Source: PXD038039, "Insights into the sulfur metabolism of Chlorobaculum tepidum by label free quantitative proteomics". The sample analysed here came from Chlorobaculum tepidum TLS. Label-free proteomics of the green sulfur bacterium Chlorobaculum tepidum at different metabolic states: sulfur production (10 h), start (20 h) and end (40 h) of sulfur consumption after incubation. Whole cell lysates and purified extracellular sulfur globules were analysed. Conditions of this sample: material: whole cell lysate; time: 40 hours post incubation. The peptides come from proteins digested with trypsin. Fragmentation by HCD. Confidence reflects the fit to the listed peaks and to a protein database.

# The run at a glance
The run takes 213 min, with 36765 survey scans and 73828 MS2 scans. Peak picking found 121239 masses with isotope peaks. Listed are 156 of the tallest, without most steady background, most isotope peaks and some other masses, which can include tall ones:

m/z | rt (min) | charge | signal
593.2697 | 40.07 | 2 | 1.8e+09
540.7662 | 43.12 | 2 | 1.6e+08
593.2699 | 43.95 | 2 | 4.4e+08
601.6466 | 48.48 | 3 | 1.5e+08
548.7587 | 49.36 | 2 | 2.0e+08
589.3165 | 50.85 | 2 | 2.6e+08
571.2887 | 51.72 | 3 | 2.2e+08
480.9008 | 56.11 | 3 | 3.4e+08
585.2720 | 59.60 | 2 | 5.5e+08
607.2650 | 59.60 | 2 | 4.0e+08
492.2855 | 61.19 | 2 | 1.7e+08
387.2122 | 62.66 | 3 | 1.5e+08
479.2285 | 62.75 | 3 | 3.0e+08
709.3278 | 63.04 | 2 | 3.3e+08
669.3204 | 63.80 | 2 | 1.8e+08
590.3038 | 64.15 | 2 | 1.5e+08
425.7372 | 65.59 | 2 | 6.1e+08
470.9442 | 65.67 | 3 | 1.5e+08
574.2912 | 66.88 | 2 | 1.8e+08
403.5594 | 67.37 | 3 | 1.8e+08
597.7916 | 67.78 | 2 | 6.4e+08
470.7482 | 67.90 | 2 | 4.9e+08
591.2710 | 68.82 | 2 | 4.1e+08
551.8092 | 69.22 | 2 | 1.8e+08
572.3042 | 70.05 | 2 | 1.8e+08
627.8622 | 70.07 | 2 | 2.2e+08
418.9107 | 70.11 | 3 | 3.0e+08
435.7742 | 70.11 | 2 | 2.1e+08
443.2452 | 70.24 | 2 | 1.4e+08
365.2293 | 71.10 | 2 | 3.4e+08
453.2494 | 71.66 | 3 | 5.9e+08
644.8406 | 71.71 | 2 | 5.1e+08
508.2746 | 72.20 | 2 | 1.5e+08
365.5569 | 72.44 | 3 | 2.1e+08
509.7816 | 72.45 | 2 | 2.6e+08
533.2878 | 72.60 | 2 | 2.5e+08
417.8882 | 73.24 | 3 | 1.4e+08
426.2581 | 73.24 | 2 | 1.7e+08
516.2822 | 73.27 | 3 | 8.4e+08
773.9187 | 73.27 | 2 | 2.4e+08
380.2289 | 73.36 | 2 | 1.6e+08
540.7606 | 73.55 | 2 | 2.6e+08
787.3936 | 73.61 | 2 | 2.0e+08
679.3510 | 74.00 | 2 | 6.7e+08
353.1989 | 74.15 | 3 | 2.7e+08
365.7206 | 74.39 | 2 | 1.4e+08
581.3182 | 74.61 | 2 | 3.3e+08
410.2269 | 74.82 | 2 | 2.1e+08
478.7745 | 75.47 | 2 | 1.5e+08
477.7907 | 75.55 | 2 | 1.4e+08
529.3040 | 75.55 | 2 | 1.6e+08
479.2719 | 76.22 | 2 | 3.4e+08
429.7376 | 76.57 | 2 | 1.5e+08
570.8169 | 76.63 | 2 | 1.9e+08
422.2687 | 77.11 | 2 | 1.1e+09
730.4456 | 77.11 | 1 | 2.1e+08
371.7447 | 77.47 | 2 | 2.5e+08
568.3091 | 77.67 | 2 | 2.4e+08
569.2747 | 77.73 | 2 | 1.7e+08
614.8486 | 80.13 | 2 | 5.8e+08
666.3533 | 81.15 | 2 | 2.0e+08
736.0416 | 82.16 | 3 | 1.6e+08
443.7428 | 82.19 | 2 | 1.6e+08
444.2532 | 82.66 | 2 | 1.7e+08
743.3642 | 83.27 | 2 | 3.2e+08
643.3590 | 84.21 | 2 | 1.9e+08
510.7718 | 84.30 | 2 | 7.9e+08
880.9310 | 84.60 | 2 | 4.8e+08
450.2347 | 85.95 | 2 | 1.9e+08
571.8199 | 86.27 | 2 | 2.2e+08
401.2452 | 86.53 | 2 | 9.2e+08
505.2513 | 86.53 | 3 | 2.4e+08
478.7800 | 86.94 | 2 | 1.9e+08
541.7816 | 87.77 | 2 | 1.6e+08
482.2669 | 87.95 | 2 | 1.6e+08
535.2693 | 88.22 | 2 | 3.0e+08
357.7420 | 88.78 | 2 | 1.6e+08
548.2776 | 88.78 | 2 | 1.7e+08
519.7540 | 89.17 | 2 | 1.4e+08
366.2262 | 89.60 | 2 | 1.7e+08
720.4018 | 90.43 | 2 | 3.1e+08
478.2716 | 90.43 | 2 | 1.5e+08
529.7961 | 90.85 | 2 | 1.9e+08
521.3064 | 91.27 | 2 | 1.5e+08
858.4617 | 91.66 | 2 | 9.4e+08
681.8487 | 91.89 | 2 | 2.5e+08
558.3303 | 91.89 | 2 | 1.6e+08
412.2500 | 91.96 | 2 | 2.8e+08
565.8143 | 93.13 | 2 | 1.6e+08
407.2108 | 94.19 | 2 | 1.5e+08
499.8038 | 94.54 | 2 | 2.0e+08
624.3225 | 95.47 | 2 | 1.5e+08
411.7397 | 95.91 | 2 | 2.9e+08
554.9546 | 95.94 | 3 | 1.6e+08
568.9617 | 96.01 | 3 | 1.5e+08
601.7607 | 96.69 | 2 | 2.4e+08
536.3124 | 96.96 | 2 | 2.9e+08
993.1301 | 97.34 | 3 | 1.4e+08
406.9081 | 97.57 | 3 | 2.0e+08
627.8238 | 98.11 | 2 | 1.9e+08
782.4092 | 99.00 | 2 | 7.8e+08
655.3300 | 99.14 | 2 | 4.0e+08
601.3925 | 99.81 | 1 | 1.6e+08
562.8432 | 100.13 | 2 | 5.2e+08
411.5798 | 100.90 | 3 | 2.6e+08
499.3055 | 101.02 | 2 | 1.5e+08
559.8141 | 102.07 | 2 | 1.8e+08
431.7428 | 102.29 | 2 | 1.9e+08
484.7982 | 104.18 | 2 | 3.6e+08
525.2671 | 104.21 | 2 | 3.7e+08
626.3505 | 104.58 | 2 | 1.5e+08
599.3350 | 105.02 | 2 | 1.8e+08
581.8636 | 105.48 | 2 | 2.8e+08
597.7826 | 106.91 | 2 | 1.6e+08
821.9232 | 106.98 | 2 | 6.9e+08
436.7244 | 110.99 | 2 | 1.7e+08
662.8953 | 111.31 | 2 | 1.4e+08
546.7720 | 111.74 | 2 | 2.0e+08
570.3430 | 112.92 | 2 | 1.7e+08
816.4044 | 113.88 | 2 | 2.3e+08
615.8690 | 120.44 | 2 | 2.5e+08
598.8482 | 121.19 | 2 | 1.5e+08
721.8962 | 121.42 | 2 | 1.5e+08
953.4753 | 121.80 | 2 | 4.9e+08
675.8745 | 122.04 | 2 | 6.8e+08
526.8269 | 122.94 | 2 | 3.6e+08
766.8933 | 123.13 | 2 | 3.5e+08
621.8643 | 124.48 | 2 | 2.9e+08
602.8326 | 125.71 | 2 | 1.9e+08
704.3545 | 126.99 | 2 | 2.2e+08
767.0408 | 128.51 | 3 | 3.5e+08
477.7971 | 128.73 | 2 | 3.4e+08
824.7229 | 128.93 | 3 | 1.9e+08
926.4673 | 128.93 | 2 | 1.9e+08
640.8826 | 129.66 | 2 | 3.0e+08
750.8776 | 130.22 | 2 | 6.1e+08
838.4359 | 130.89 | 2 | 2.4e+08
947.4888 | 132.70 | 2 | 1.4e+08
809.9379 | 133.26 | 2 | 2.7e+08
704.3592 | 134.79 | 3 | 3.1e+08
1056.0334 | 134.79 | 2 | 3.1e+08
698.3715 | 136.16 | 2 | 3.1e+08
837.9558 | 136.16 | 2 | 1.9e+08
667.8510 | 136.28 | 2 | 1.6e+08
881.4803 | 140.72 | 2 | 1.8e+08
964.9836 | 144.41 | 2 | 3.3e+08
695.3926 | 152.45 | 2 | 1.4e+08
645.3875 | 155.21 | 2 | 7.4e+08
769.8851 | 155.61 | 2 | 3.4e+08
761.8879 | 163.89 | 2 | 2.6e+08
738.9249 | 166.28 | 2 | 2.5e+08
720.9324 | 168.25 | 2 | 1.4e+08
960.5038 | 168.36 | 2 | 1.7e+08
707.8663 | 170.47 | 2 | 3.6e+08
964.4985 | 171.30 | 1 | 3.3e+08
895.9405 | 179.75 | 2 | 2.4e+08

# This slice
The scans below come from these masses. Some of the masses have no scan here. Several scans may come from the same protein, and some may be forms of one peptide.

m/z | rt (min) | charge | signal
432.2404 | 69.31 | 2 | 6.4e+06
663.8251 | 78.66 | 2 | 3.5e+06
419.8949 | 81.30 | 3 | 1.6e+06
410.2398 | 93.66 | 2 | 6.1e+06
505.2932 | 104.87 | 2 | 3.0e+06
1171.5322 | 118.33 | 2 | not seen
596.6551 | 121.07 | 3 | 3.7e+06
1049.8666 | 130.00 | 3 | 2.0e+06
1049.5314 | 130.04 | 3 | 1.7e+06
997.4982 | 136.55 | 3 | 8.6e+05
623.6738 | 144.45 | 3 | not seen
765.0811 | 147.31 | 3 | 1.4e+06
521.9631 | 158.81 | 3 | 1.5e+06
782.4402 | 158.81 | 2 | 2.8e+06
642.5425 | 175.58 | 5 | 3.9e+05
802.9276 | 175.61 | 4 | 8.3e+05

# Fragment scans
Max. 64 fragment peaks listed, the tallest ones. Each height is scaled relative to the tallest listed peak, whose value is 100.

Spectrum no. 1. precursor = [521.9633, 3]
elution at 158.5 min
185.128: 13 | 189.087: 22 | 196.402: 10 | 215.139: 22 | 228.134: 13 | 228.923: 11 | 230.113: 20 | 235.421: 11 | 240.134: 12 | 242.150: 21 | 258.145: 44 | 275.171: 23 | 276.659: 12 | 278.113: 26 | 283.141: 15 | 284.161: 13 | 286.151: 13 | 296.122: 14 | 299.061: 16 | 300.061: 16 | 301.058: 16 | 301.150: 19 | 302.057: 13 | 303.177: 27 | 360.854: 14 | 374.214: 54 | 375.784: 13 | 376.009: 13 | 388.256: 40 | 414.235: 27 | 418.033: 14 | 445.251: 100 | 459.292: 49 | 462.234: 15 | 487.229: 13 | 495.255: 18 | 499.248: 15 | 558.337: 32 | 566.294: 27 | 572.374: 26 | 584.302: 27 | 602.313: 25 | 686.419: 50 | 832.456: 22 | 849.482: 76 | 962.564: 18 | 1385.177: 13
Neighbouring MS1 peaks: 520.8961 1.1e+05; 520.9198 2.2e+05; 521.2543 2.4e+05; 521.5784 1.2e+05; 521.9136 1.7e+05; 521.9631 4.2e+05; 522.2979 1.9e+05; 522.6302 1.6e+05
Possible identities:
- STLTQAIYNLALQK [0.99]
Peaks accounted for:
* 189.087 = b2+
* 258.145 = y2-NH3+
* 275.171 = y2+
* 283.141 = TQA-H2O internal
* 284.161 = b3-H2O+
* 301.150 = TQA internal
* 388.256 = y3+
* 414.235 = LTQA internal
* 459.292 = y4+
* 462.234 = AIYN internal
* 572.374 = y5+
* 584.302 = b6-H2O+
* 602.313 = b6+
* 686.419 = y6+
* 832.456 = y7-NH3+
* 849.482 = y7+
* 962.564 = y8+

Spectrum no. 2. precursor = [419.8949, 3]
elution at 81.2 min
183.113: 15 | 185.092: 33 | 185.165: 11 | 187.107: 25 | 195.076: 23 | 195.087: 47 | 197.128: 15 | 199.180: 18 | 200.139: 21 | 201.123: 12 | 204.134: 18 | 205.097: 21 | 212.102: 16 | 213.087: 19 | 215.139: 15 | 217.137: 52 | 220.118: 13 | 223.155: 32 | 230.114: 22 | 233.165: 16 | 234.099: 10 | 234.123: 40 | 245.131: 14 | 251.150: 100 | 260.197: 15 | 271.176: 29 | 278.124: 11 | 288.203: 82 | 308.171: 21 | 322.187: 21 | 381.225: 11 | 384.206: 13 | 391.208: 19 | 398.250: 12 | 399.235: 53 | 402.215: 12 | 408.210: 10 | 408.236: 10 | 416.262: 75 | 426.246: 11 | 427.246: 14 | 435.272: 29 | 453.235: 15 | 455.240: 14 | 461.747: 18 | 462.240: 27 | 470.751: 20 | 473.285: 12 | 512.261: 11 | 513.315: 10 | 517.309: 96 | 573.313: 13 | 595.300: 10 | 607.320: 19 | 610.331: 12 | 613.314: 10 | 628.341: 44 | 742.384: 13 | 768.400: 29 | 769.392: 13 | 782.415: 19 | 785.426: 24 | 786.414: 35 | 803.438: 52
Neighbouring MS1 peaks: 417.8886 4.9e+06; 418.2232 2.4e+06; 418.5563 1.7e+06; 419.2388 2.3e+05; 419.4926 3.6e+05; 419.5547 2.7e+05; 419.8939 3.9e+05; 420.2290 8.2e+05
Possible identities:
- GFLHGTQTQLR [0.99]
Peaks accounted for:
* 195.087 = HG internal
* 205.097 = b2+
* 212.102 = TQ-H2O internal
* 223.155 = LH-CO internal
* 230.114 = TQ internal
* 251.150 = LH internal
* 271.176 = y2-NH3+
* 288.203 = y2+
* 308.171 = LHG internal
* 398.250 = y3-H2O+
* 399.235 = y3-NH3+
* 416.262 = y3+
* 427.246 = a4+
* 455.240 = b4+
* 461.747 = y8-H2O++
* 462.240 = y8-NH3++
* 470.751 = y8++
* 512.261 = b5+
* 517.309 = y4+
* 595.300 = b6-H2O+
* 613.314 = b6+
* 628.341 = y5-NH3+
* 785.426 = y7-H2O+
* 786.414 = y7-NH3+
* 803.438 = y7+

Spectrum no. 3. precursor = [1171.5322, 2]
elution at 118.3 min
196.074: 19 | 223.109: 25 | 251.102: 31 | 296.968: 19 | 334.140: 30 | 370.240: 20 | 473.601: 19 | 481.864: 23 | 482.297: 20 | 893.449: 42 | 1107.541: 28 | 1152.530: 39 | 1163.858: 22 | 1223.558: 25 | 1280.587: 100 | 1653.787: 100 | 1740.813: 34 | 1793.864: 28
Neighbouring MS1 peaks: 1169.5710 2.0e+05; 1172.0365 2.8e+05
Possible identities:
- SYTSYSPLYGAGSDTAINMTSR [0.90]
Peaks accounted for:
* 223.109 = a2+
* 251.102 = b2+
* 334.140 = b3-H2O+
* 893.449 = y8+
* 1152.530 = y11+
* 1223.558 = y12+
* 1280.587 = y13+
* 1653.787 = y16+
* 1740.813 = y17+

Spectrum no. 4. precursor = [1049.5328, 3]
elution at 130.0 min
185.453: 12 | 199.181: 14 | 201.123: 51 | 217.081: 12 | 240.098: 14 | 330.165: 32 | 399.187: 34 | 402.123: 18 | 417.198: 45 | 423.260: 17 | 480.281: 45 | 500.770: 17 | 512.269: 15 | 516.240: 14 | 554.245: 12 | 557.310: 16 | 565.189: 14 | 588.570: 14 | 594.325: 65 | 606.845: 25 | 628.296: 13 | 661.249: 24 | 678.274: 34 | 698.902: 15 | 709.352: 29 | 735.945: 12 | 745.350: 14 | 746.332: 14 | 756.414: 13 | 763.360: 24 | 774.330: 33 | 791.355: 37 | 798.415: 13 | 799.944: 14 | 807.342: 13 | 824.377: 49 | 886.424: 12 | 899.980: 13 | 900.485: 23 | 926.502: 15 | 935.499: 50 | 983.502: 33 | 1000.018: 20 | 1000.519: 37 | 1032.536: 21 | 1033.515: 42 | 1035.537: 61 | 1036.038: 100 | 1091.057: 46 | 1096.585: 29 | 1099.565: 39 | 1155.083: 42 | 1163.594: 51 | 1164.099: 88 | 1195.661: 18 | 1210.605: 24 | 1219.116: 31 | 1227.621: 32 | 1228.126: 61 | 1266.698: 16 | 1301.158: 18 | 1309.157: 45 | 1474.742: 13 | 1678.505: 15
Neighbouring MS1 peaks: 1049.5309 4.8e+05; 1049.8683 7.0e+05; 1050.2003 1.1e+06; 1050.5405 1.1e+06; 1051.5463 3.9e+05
Possible identities:
- SITDLYQQQAEASNSNLAVINAENQLRR [0.99]
Peaks accounted for:
* 201.123 = b2+
* 217.081 = TD internal
* 330.165 = ITD internal
* 399.187 = b4-H2O+
* 417.198 = b4+
* 500.770 = y8++
* 512.269 = b5-H2O+
* 557.310 = y9++
* 606.845 = y10++
* 698.902 = y12++
* 798.415 = y6-NH3+
* 899.980 = y16++
* 900.485 = y16++ M+1
* 926.502 = y17-H2O++
* 935.499 = y17++
* 983.502 = y8-NH3+
* 1000.018 = y18++
* 1000.519 = y8+
* 1035.537 = y19++
* 1036.038 = y19++ M+1
* 1091.057 = y20-NH3++
* 1096.585 = y9-NH3+
* 1099.565 = y20++
* 1155.083 = y21-NH3++
* 1163.594 = y21++
* 1164.099 = y21++ M+1
* 1195.661 = y10-NH3+
* 1219.116 = y22-NH3++
* 1227.621 = y22++
* 1228.126 = y22++ M+1
* 1266.698 = y11-NH3+
* 1309.157 = y23++

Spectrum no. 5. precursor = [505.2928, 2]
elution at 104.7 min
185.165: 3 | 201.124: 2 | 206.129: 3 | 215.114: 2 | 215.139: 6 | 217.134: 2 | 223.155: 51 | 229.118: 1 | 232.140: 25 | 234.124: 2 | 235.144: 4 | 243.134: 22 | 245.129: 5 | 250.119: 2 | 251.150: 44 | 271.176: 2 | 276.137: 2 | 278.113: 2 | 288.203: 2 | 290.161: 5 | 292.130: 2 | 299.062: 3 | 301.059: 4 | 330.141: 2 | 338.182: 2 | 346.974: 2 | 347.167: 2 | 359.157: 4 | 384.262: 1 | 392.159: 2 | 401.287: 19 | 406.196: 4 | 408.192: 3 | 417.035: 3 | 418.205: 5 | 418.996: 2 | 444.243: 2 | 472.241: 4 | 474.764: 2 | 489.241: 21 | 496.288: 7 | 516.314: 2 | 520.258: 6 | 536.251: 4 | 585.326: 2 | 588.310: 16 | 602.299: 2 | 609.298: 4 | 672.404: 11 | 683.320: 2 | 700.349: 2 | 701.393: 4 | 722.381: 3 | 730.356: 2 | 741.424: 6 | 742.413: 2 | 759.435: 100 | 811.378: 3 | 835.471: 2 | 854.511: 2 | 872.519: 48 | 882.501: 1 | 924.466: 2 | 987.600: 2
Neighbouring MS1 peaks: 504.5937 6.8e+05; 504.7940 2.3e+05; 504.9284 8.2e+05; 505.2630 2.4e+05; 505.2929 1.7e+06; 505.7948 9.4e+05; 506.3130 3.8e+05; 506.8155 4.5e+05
Possible identities:
- HLSGVDLLR [0.99]
Peaks accounted for:
* 201.124 = LS internal
* 223.155 = a2+
* 229.118 = DL internal
* 251.150 = b2+
* 271.176 = y2-NH3+
* 288.203 = y2+
* 338.182 = b3+
* 359.157 = SGVD internal
* 384.262 = y3-NH3+
* 401.287 = y3+
* 496.288 = precursor-H2O++
* 516.314 = y4+
* 609.298 = b6+
* 672.404 = y6+
* 722.381 = b7+
* 741.424 = y7-H2O+
* 742.413 = y7-NH3+
* 759.435 = y7+
* 835.471 = b8+
* 854.511 = y8-H2O+
* 872.519 = y8+
Apparently also in the isolation window: KM[Oxidation]PFYQIVAADGR/3 at m/z 504.59, with y2+ 232.140, b2+ 276.137, y3+ 347.167, y4+ 418.205, y5+ 489.241, b4+ 520.258, y6+ 588.310, b5+ 683.320, y7+ 701.393, b6+ 811.378, b7+ 924.466

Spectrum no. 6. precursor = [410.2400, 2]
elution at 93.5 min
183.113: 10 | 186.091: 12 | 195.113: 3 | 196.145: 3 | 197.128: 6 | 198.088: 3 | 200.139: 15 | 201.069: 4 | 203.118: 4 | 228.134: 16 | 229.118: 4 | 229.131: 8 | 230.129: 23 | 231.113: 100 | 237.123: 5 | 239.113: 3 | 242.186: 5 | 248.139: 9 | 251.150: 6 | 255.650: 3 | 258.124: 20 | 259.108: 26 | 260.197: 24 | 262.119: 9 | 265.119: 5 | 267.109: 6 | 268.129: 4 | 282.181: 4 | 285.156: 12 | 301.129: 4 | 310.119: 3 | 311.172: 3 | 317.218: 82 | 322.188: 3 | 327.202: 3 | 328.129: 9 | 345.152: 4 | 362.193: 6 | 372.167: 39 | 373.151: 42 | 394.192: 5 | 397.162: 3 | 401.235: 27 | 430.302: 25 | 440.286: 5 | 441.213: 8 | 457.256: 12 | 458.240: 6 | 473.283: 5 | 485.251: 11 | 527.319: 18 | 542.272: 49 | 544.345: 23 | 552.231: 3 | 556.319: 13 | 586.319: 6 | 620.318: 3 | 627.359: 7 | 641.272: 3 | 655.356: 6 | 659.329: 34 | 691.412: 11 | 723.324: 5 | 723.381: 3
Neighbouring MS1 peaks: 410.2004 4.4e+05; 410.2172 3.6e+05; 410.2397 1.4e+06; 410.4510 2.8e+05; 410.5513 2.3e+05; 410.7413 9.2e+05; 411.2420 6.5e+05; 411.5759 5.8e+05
Possible identities:
- QFNIGLK [0.99]
Peaks accounted for:
* 200.139 = NI-CO internal
* 228.134 = NI internal
* 242.186 = y2-H2O+
* 248.139 = a2+
* 258.124 = b2-H2O+
* 259.108 = b2-NH3+
* 260.197 = y2+
* 262.119 = FN internal
* 285.156 = NIG internal
* 317.218 = y3+
* 372.167 = b3-H2O+
* 373.151 = b3-NH3+
* 401.235 = precursor-H2O++
* 430.302 = y4+
* 485.251 = b4-H2O+
* 527.319 = y5-NH3+
* 542.272 = b5-H2O+
* 544.345 = y5+
* 655.356 = b6-H2O+
* 691.412 = y6+

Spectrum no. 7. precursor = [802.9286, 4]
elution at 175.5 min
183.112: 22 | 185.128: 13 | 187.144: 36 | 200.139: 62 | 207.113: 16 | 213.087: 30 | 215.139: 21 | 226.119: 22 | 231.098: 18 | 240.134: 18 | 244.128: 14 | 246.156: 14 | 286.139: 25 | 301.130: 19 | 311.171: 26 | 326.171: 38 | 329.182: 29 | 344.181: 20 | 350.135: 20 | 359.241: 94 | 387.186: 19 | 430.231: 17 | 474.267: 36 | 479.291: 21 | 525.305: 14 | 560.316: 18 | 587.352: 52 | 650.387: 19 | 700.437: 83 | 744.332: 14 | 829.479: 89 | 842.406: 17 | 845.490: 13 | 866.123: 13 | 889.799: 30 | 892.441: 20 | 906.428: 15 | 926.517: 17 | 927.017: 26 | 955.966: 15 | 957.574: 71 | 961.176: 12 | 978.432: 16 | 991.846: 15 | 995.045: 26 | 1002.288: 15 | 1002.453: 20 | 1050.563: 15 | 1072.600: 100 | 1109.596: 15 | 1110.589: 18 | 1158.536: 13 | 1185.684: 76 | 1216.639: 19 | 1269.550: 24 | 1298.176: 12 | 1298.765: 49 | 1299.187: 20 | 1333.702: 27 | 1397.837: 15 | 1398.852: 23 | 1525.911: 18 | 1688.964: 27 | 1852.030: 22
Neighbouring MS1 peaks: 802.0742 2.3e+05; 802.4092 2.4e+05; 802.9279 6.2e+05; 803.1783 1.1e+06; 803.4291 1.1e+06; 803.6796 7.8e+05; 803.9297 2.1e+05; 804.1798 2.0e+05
Possible identities:
- AKETIAYDVTQHYYQVLLDKELLDIAR [0.99]
Peaks accounted for:
* 183.112 = b2-NH3+
* 185.128 = IA internal
* 187.144 = TI-CO internal
* 200.139 = b2+
* 213.087 = ET-H2O internal
* 215.139 = TI internal
* 231.098 = ET internal
* 244.128 = DK internal
* 246.156 = y2+
* 301.130 = HY internal
* 311.171 = b3-H2O+
* 326.171 = ETI-H2O internal
* 329.182 = b3+
* 344.181 = ETI internal
* 350.135 = AYD internal
* 359.241 = y3+
* 430.231 = b4+
* 474.267 = y4+
* 479.291 = y8++
* 525.305 = b5-H2O+
* 587.352 = y5+
* 700.437 = y6+
* 829.479 = y7+
* 842.406 = b14++
* 892.441 = b8+
* 906.428 = b15++
* 926.517 = y15++
* 927.017 = y15++ M+1
* 955.966 = b16++
* 957.574 = y8+
* 995.045 = y16++
* 1050.563 = y17-NH3++
* 1072.600 = y9+
* 1109.596 = y18++
* 1185.684 = y10+
* 1216.639 = y20++
* 1298.176 = y21++
* 1298.765 = y11+
* 1333.702 = y22++
* 1397.837 = y12+
* 1398.852 = y12+ M+1
* 1688.964 = y14+
* 1852.030 = y15+

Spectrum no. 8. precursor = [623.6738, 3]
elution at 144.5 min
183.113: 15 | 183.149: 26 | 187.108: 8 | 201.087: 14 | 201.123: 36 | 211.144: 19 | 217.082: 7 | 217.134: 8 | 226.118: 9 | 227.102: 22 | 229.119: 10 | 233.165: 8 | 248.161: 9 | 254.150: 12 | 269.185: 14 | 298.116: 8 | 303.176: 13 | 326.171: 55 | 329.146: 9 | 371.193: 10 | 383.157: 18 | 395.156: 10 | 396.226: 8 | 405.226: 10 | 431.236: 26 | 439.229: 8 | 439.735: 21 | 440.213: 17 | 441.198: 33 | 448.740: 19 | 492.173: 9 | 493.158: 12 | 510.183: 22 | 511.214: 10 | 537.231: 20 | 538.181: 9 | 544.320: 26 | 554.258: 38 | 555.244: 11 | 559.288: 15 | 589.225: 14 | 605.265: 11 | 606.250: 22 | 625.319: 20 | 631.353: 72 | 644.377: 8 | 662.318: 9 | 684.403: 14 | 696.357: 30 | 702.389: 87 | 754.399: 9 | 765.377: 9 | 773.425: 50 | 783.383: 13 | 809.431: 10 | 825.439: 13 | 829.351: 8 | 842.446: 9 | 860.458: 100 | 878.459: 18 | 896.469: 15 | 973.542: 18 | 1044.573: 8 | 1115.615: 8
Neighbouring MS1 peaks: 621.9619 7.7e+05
Possible identities:
- LSPEVDIAALSAASLQQR [0.99]
Peaks accounted for:
* 183.113 = b2-H2O+
* 201.123 = b2+
* 227.102 = PE internal
* 229.119 = EV internal
* 303.176 = y2+
* 326.171 = PEV internal
* 371.193 = DIAA internal
* 431.236 = y3+
* 441.198 = PEVD internal
* 544.320 = y4+
* 625.319 = PEVDIA internal
* 631.353 = y5+
* 702.389 = y6+
* 754.399 = b7+
* 773.425 = y7+
* 825.439 = b8+
* 842.446 = y8-H2O+
* 860.458 = y8+
* 878.459 = y17++
* 896.469 = b9+
* 973.542 = y9+
* 1044.573 = y10+
* 1115.615 = y11+

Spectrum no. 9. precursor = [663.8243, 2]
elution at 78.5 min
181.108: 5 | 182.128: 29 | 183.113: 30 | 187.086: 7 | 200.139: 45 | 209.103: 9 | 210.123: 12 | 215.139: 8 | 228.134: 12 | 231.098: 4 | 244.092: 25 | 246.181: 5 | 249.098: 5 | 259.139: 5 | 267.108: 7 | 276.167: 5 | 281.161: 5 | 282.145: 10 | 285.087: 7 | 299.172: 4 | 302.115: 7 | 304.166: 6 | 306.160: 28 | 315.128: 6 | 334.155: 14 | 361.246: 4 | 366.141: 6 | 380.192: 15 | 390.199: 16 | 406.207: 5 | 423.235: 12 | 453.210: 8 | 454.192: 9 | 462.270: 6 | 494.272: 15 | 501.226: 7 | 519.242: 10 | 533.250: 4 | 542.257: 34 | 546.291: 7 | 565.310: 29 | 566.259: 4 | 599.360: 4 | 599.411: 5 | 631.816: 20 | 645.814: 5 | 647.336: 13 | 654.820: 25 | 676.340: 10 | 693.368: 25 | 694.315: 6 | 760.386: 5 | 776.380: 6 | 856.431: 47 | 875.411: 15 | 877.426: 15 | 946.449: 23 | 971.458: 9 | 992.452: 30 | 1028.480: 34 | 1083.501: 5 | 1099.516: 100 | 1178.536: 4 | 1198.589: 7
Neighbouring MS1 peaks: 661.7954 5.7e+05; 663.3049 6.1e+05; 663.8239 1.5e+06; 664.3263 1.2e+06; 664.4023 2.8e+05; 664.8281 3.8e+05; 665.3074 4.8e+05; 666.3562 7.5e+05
Possible identities:
- QVAGDYQAAFTR [0.99]
Peaks accounted for:
* 200.139 = a2+
* 210.123 = b2-H2O+
* 228.134 = b2+
* 244.092 = AGD internal
* 259.139 = y2-NH3+
* 276.167 = y2+
* 281.161 = b3-H2O+
* 282.145 = b3-NH3+
* 299.172 = b3+
* 406.207 = y3-NH3+
* 423.235 = y3+
* 453.210 = b5-H2O+
* 454.192 = b5-NH3+
* 494.272 = y4+
* 565.310 = y5+
* 654.820 = precursor-H2O++
* 676.340 = y6-NH3+
* 693.368 = y6+
* 856.431 = y7+
* 971.458 = y8+
* 1028.480 = y9+
* 1099.516 = y10+
* 1198.589 = y11+
Apparently also in the isolation window: FWDTETGNEVK/2 at m/z 663.30, with y2+ 246.181, b2+ 334.155, y5+ 546.291, y6+ 647.336, y7+ 776.380, y8+ 877.426, y9+ 992.452, y10+ 1178.536

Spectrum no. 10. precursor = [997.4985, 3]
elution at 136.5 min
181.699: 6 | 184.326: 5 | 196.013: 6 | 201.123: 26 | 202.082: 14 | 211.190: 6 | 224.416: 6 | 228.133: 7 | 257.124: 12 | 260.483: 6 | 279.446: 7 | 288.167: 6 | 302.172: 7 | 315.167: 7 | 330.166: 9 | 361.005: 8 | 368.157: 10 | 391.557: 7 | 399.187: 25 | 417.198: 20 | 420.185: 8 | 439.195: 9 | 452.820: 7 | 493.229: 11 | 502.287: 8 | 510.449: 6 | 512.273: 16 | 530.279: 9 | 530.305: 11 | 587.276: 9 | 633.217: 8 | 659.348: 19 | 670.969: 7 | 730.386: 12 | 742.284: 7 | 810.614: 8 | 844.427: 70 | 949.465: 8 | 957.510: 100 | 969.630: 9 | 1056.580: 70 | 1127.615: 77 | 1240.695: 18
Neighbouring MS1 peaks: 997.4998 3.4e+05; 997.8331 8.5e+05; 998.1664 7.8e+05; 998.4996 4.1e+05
Compared with scan 4, this peptide measures about 156.10 Da lighter. Recurring here: that scan's b2+ and b4+. Moved by the same mass: that scan's y8+ to 844.427 (y7+ here).
Possible identities:
- SITDLYQQQAEASNSNLAVINAENQLR [0.99]
Peaks accounted for:
* 201.123 = b2+
* 202.082 = SN internal
* 228.133 = NL internal
* 257.124 = QQ internal
* 302.172 = b3+
* 315.167 = SNL internal
* 330.166 = ITD internal
* 399.187 = b4-H2O+
* 417.198 = b4+
* 420.185 = YQQ internal
* 493.229 = TDLY internal
* 502.287 = a5+
* 512.273 = b5-H2O+
* 530.279 = b5+
* 530.305 = y4+
* 659.348 = y5+
* 730.386 = y6+
* 844.427 = y7+
* 949.465 = b8+
* 957.510 = y8+
* 1056.580 = y9+
* 1127.615 = y10+
* 1240.695 = y11+

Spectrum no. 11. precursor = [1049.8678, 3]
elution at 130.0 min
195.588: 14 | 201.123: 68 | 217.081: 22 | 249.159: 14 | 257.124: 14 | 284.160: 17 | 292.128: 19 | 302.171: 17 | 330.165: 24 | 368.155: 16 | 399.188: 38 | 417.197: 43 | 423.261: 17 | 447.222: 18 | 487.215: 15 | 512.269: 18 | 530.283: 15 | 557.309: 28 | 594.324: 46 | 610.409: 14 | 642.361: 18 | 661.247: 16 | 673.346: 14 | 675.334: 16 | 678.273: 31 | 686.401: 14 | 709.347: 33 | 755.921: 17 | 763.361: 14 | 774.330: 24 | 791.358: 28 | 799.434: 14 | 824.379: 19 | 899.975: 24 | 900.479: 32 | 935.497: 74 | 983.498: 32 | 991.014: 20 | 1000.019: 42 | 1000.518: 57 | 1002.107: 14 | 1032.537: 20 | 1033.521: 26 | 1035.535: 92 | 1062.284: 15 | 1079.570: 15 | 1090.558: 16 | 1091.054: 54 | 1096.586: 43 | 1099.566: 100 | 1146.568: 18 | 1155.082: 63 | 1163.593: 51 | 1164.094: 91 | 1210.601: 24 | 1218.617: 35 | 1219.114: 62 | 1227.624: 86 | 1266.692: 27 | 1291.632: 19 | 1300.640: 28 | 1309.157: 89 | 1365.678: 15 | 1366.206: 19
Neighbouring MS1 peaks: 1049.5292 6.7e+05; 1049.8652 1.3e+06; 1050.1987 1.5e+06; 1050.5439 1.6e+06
Possible identities:
- SITDLYQQQAEASNSNLAVINAENQLRR as its M+1 isotope [0.99]
Peaks accounted for:
* 201.123 = b2+
* 217.081 = TD internal
* 257.124 = QQ internal
* 284.160 = b3-H2O+
* 292.128 = YQ internal
* 302.171 = b3+
* 330.165 = ITD internal
* 399.188 = b4-H2O+
* 417.197 = b4+
* 512.269 = b5-H2O+
* 530.283 = b5+
* 557.309 = y9++
* 642.361 = y11++
* 675.334 = b6-H2O+
* 686.401 = y5+
* 755.921 = y13++
* 799.434 = y14++
* 899.975 = y16++
* 900.479 = y16++ M+1
* 935.497 = y17++
* 983.498 = y8-NH3+
* 991.014 = y18-H2O++
* 1000.019 = y18++
* 1000.518 = y8+
* 1035.535 = y19++
* 1090.558 = y20-H2O++
* 1091.054 = y20-NH3++
* 1096.586 = y9-NH3+
* 1099.566 = y20++
* 1155.082 = y21-NH3++
* 1163.593 = y21++
* 1164.094 = y21++ M+1
* 1218.617 = y22-H2O++
* 1219.114 = y22-NH3++
* 1227.624 = y22++
* 1266.692 = y11-NH3+
* 1300.640 = y23-NH3++
* 1309.157 = y23++

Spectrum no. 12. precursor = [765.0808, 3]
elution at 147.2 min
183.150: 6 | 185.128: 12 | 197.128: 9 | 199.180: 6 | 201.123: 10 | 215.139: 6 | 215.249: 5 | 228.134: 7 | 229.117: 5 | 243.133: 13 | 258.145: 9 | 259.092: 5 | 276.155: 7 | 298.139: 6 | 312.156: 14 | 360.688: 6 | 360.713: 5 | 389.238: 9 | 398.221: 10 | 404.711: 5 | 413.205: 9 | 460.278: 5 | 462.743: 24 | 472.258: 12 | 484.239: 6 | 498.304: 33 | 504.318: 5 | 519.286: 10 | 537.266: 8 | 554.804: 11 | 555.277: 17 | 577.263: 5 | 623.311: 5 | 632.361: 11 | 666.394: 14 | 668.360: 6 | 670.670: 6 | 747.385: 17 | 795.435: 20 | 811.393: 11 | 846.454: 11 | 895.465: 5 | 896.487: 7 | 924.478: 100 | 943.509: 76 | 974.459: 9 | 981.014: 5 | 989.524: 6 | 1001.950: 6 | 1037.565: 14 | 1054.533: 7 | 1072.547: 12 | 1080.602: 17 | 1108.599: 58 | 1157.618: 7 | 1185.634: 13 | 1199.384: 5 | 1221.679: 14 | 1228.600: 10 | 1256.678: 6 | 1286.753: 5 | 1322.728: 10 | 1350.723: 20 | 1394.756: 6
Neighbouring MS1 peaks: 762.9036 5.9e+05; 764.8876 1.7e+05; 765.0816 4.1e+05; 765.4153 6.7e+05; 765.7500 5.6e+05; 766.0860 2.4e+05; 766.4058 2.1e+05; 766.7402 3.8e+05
Possible identities:
- LRIDPAEEIALEPVDTAAIEK [0.99]
Peaks accounted for:
* 185.128 = IA internal
* 197.128 = PV internal
* 201.123 = ID-CO internal
* 215.139 = EI-CO internal
* 229.117 = ID internal
* 243.133 = EI internal
* 258.145 = y2-H2O+
* 259.092 = EE internal
* 276.155 = y2+
* 298.139 = PAE internal
* 312.156 = PVD internal
* 389.238 = y3+
* 398.221 = b7++
* 413.205 = PVDT internal
* 460.278 = y4+
* 462.743 = b8++
* 472.258 = y9++
* 484.239 = PVDTA internal
* 498.304 = b4+
* 519.286 = b9++
* 554.804 = b10++
* 555.277 = PVDTAA internal
* 632.361 = y6+
* 666.394 = b6+
* 747.385 = y7+
* 795.435 = b7+
* 846.454 = y8+
* 896.487 = a8+
* 924.478 = b8+
* 943.509 = y9+
* 1037.565 = b9+
* 1054.533 = y10-H2O+
* 1072.547 = y10+
* 1080.602 = a10+
* 1108.599 = b10+
* 1185.634 = y11+
* 1221.679 = b11+
* 1256.678 = y12+
* 1322.728 = a12+
* 1350.723 = b12+

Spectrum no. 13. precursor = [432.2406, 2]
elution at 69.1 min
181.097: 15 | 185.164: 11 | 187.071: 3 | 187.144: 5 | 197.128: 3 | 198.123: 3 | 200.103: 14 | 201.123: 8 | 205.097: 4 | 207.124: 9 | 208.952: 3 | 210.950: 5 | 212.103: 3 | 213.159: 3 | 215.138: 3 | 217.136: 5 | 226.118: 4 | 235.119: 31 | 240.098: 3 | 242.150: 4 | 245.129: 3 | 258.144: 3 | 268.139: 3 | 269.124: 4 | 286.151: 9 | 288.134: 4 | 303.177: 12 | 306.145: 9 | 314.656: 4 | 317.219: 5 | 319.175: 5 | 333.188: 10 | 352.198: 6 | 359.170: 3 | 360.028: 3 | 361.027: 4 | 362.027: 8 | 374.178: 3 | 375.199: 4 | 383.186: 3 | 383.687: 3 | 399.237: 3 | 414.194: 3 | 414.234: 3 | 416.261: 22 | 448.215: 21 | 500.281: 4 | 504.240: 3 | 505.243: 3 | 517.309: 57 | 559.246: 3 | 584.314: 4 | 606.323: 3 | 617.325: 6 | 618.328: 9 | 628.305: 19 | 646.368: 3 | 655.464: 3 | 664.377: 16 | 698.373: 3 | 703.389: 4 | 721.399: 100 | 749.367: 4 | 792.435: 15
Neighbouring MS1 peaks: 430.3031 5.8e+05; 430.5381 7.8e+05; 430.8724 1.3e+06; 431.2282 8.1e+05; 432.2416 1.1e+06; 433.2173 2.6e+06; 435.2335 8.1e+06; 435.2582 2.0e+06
Possible identities:
- AAGFTLQR [0.99]
Peaks accounted for:
* 187.144 = TL-CO internal
* 197.128 = TL-H2O internal
* 200.103 = b3+
* 205.097 = GF internal
* 215.138 = TL internal
* 242.150 = LQ internal
* 286.151 = y2-NH3+
* 288.134 = GFT-H2O internal
* 303.177 = y2+
* 306.145 = GFT internal
* 352.198 = y6-H2O++
* 399.237 = y3-NH3+
* 416.261 = y3+
* 448.215 = b5+
* 500.281 = y4-NH3+
* 517.309 = y4+
* 646.368 = y5-H2O+
* 664.377 = y5+
* 703.389 = y6-H2O+
* 721.399 = y6+
* 792.435 = y7+

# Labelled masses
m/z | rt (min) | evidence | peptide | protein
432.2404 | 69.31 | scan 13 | AAGFTLQR | Outer membrane efflux protein, putative (Q8KCR6)
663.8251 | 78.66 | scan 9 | QVAGDYQAAFTR | Outer membrane efflux protein, putative (Q8KCR6)
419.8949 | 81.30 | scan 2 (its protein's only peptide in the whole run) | GFLHGTQTQLR | rodA (rests on one peptide)
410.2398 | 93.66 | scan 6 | QFNIGLK | Outer membrane efflux protein, putative (Q8KCR6)
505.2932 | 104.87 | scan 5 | HLSGVDLLR | Outer membrane efflux protein, putative (Q8KCR6)
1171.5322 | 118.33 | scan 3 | SYTSYSPLYGAGSDTAINMTSR | Outer membrane efflux protein, putative (Q8KCR6)
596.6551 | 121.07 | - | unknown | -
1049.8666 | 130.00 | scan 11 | SITDLYQQQAEASNSNLAVINAENQLRR as its M+1 isotope | Outer membrane efflux protein, putative (Q8KCR6)
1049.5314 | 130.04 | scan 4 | SITDLYQQQAEASNSNLAVINAENQLRR | Outer membrane efflux protein, putative (Q8KCR6)
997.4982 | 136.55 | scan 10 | SITDLYQQQAEASNSNLAVINAENQLR | Outer membrane efflux protein, putative (Q8KCR6)
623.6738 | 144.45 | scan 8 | LSPEVDIAALSAASLQQR | Outer membrane efflux protein, putative (Q8KCR6)
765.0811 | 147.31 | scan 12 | LRIDPAEEIALEPVDTAAIEK | Outer membrane efflux protein, putative (Q8KCR6)
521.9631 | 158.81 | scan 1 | STLTQAIYNLALQK | Outer membrane efflux protein, putative (Q8KCR6)
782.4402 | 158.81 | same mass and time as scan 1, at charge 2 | STLTQAIYNLALQK | Outer membrane efflux protein, putative (Q8KCR6)
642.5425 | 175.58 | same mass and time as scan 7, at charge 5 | AKETIAYDVTQHYYQVLLDKELLDIAR | Outer membrane efflux protein, putative (Q8KCR6)
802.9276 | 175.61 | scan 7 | AKETIAYDVTQHYYQVLLDKELLDIAR | Outer membrane efflux protein, putative (Q8KCR6)

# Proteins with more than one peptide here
- Scans 1, 3, 4, 5, 6, 7, 8, 9, 10, 11, 12 and 13: 11 peptides of Outer membrane efflux protein, putative (CT1347, Q8KCR6). These scans cover residues 54-62, 85-106, 139-173, 189-223, 232-270, 385-396 and 440-453 of its 473 residues.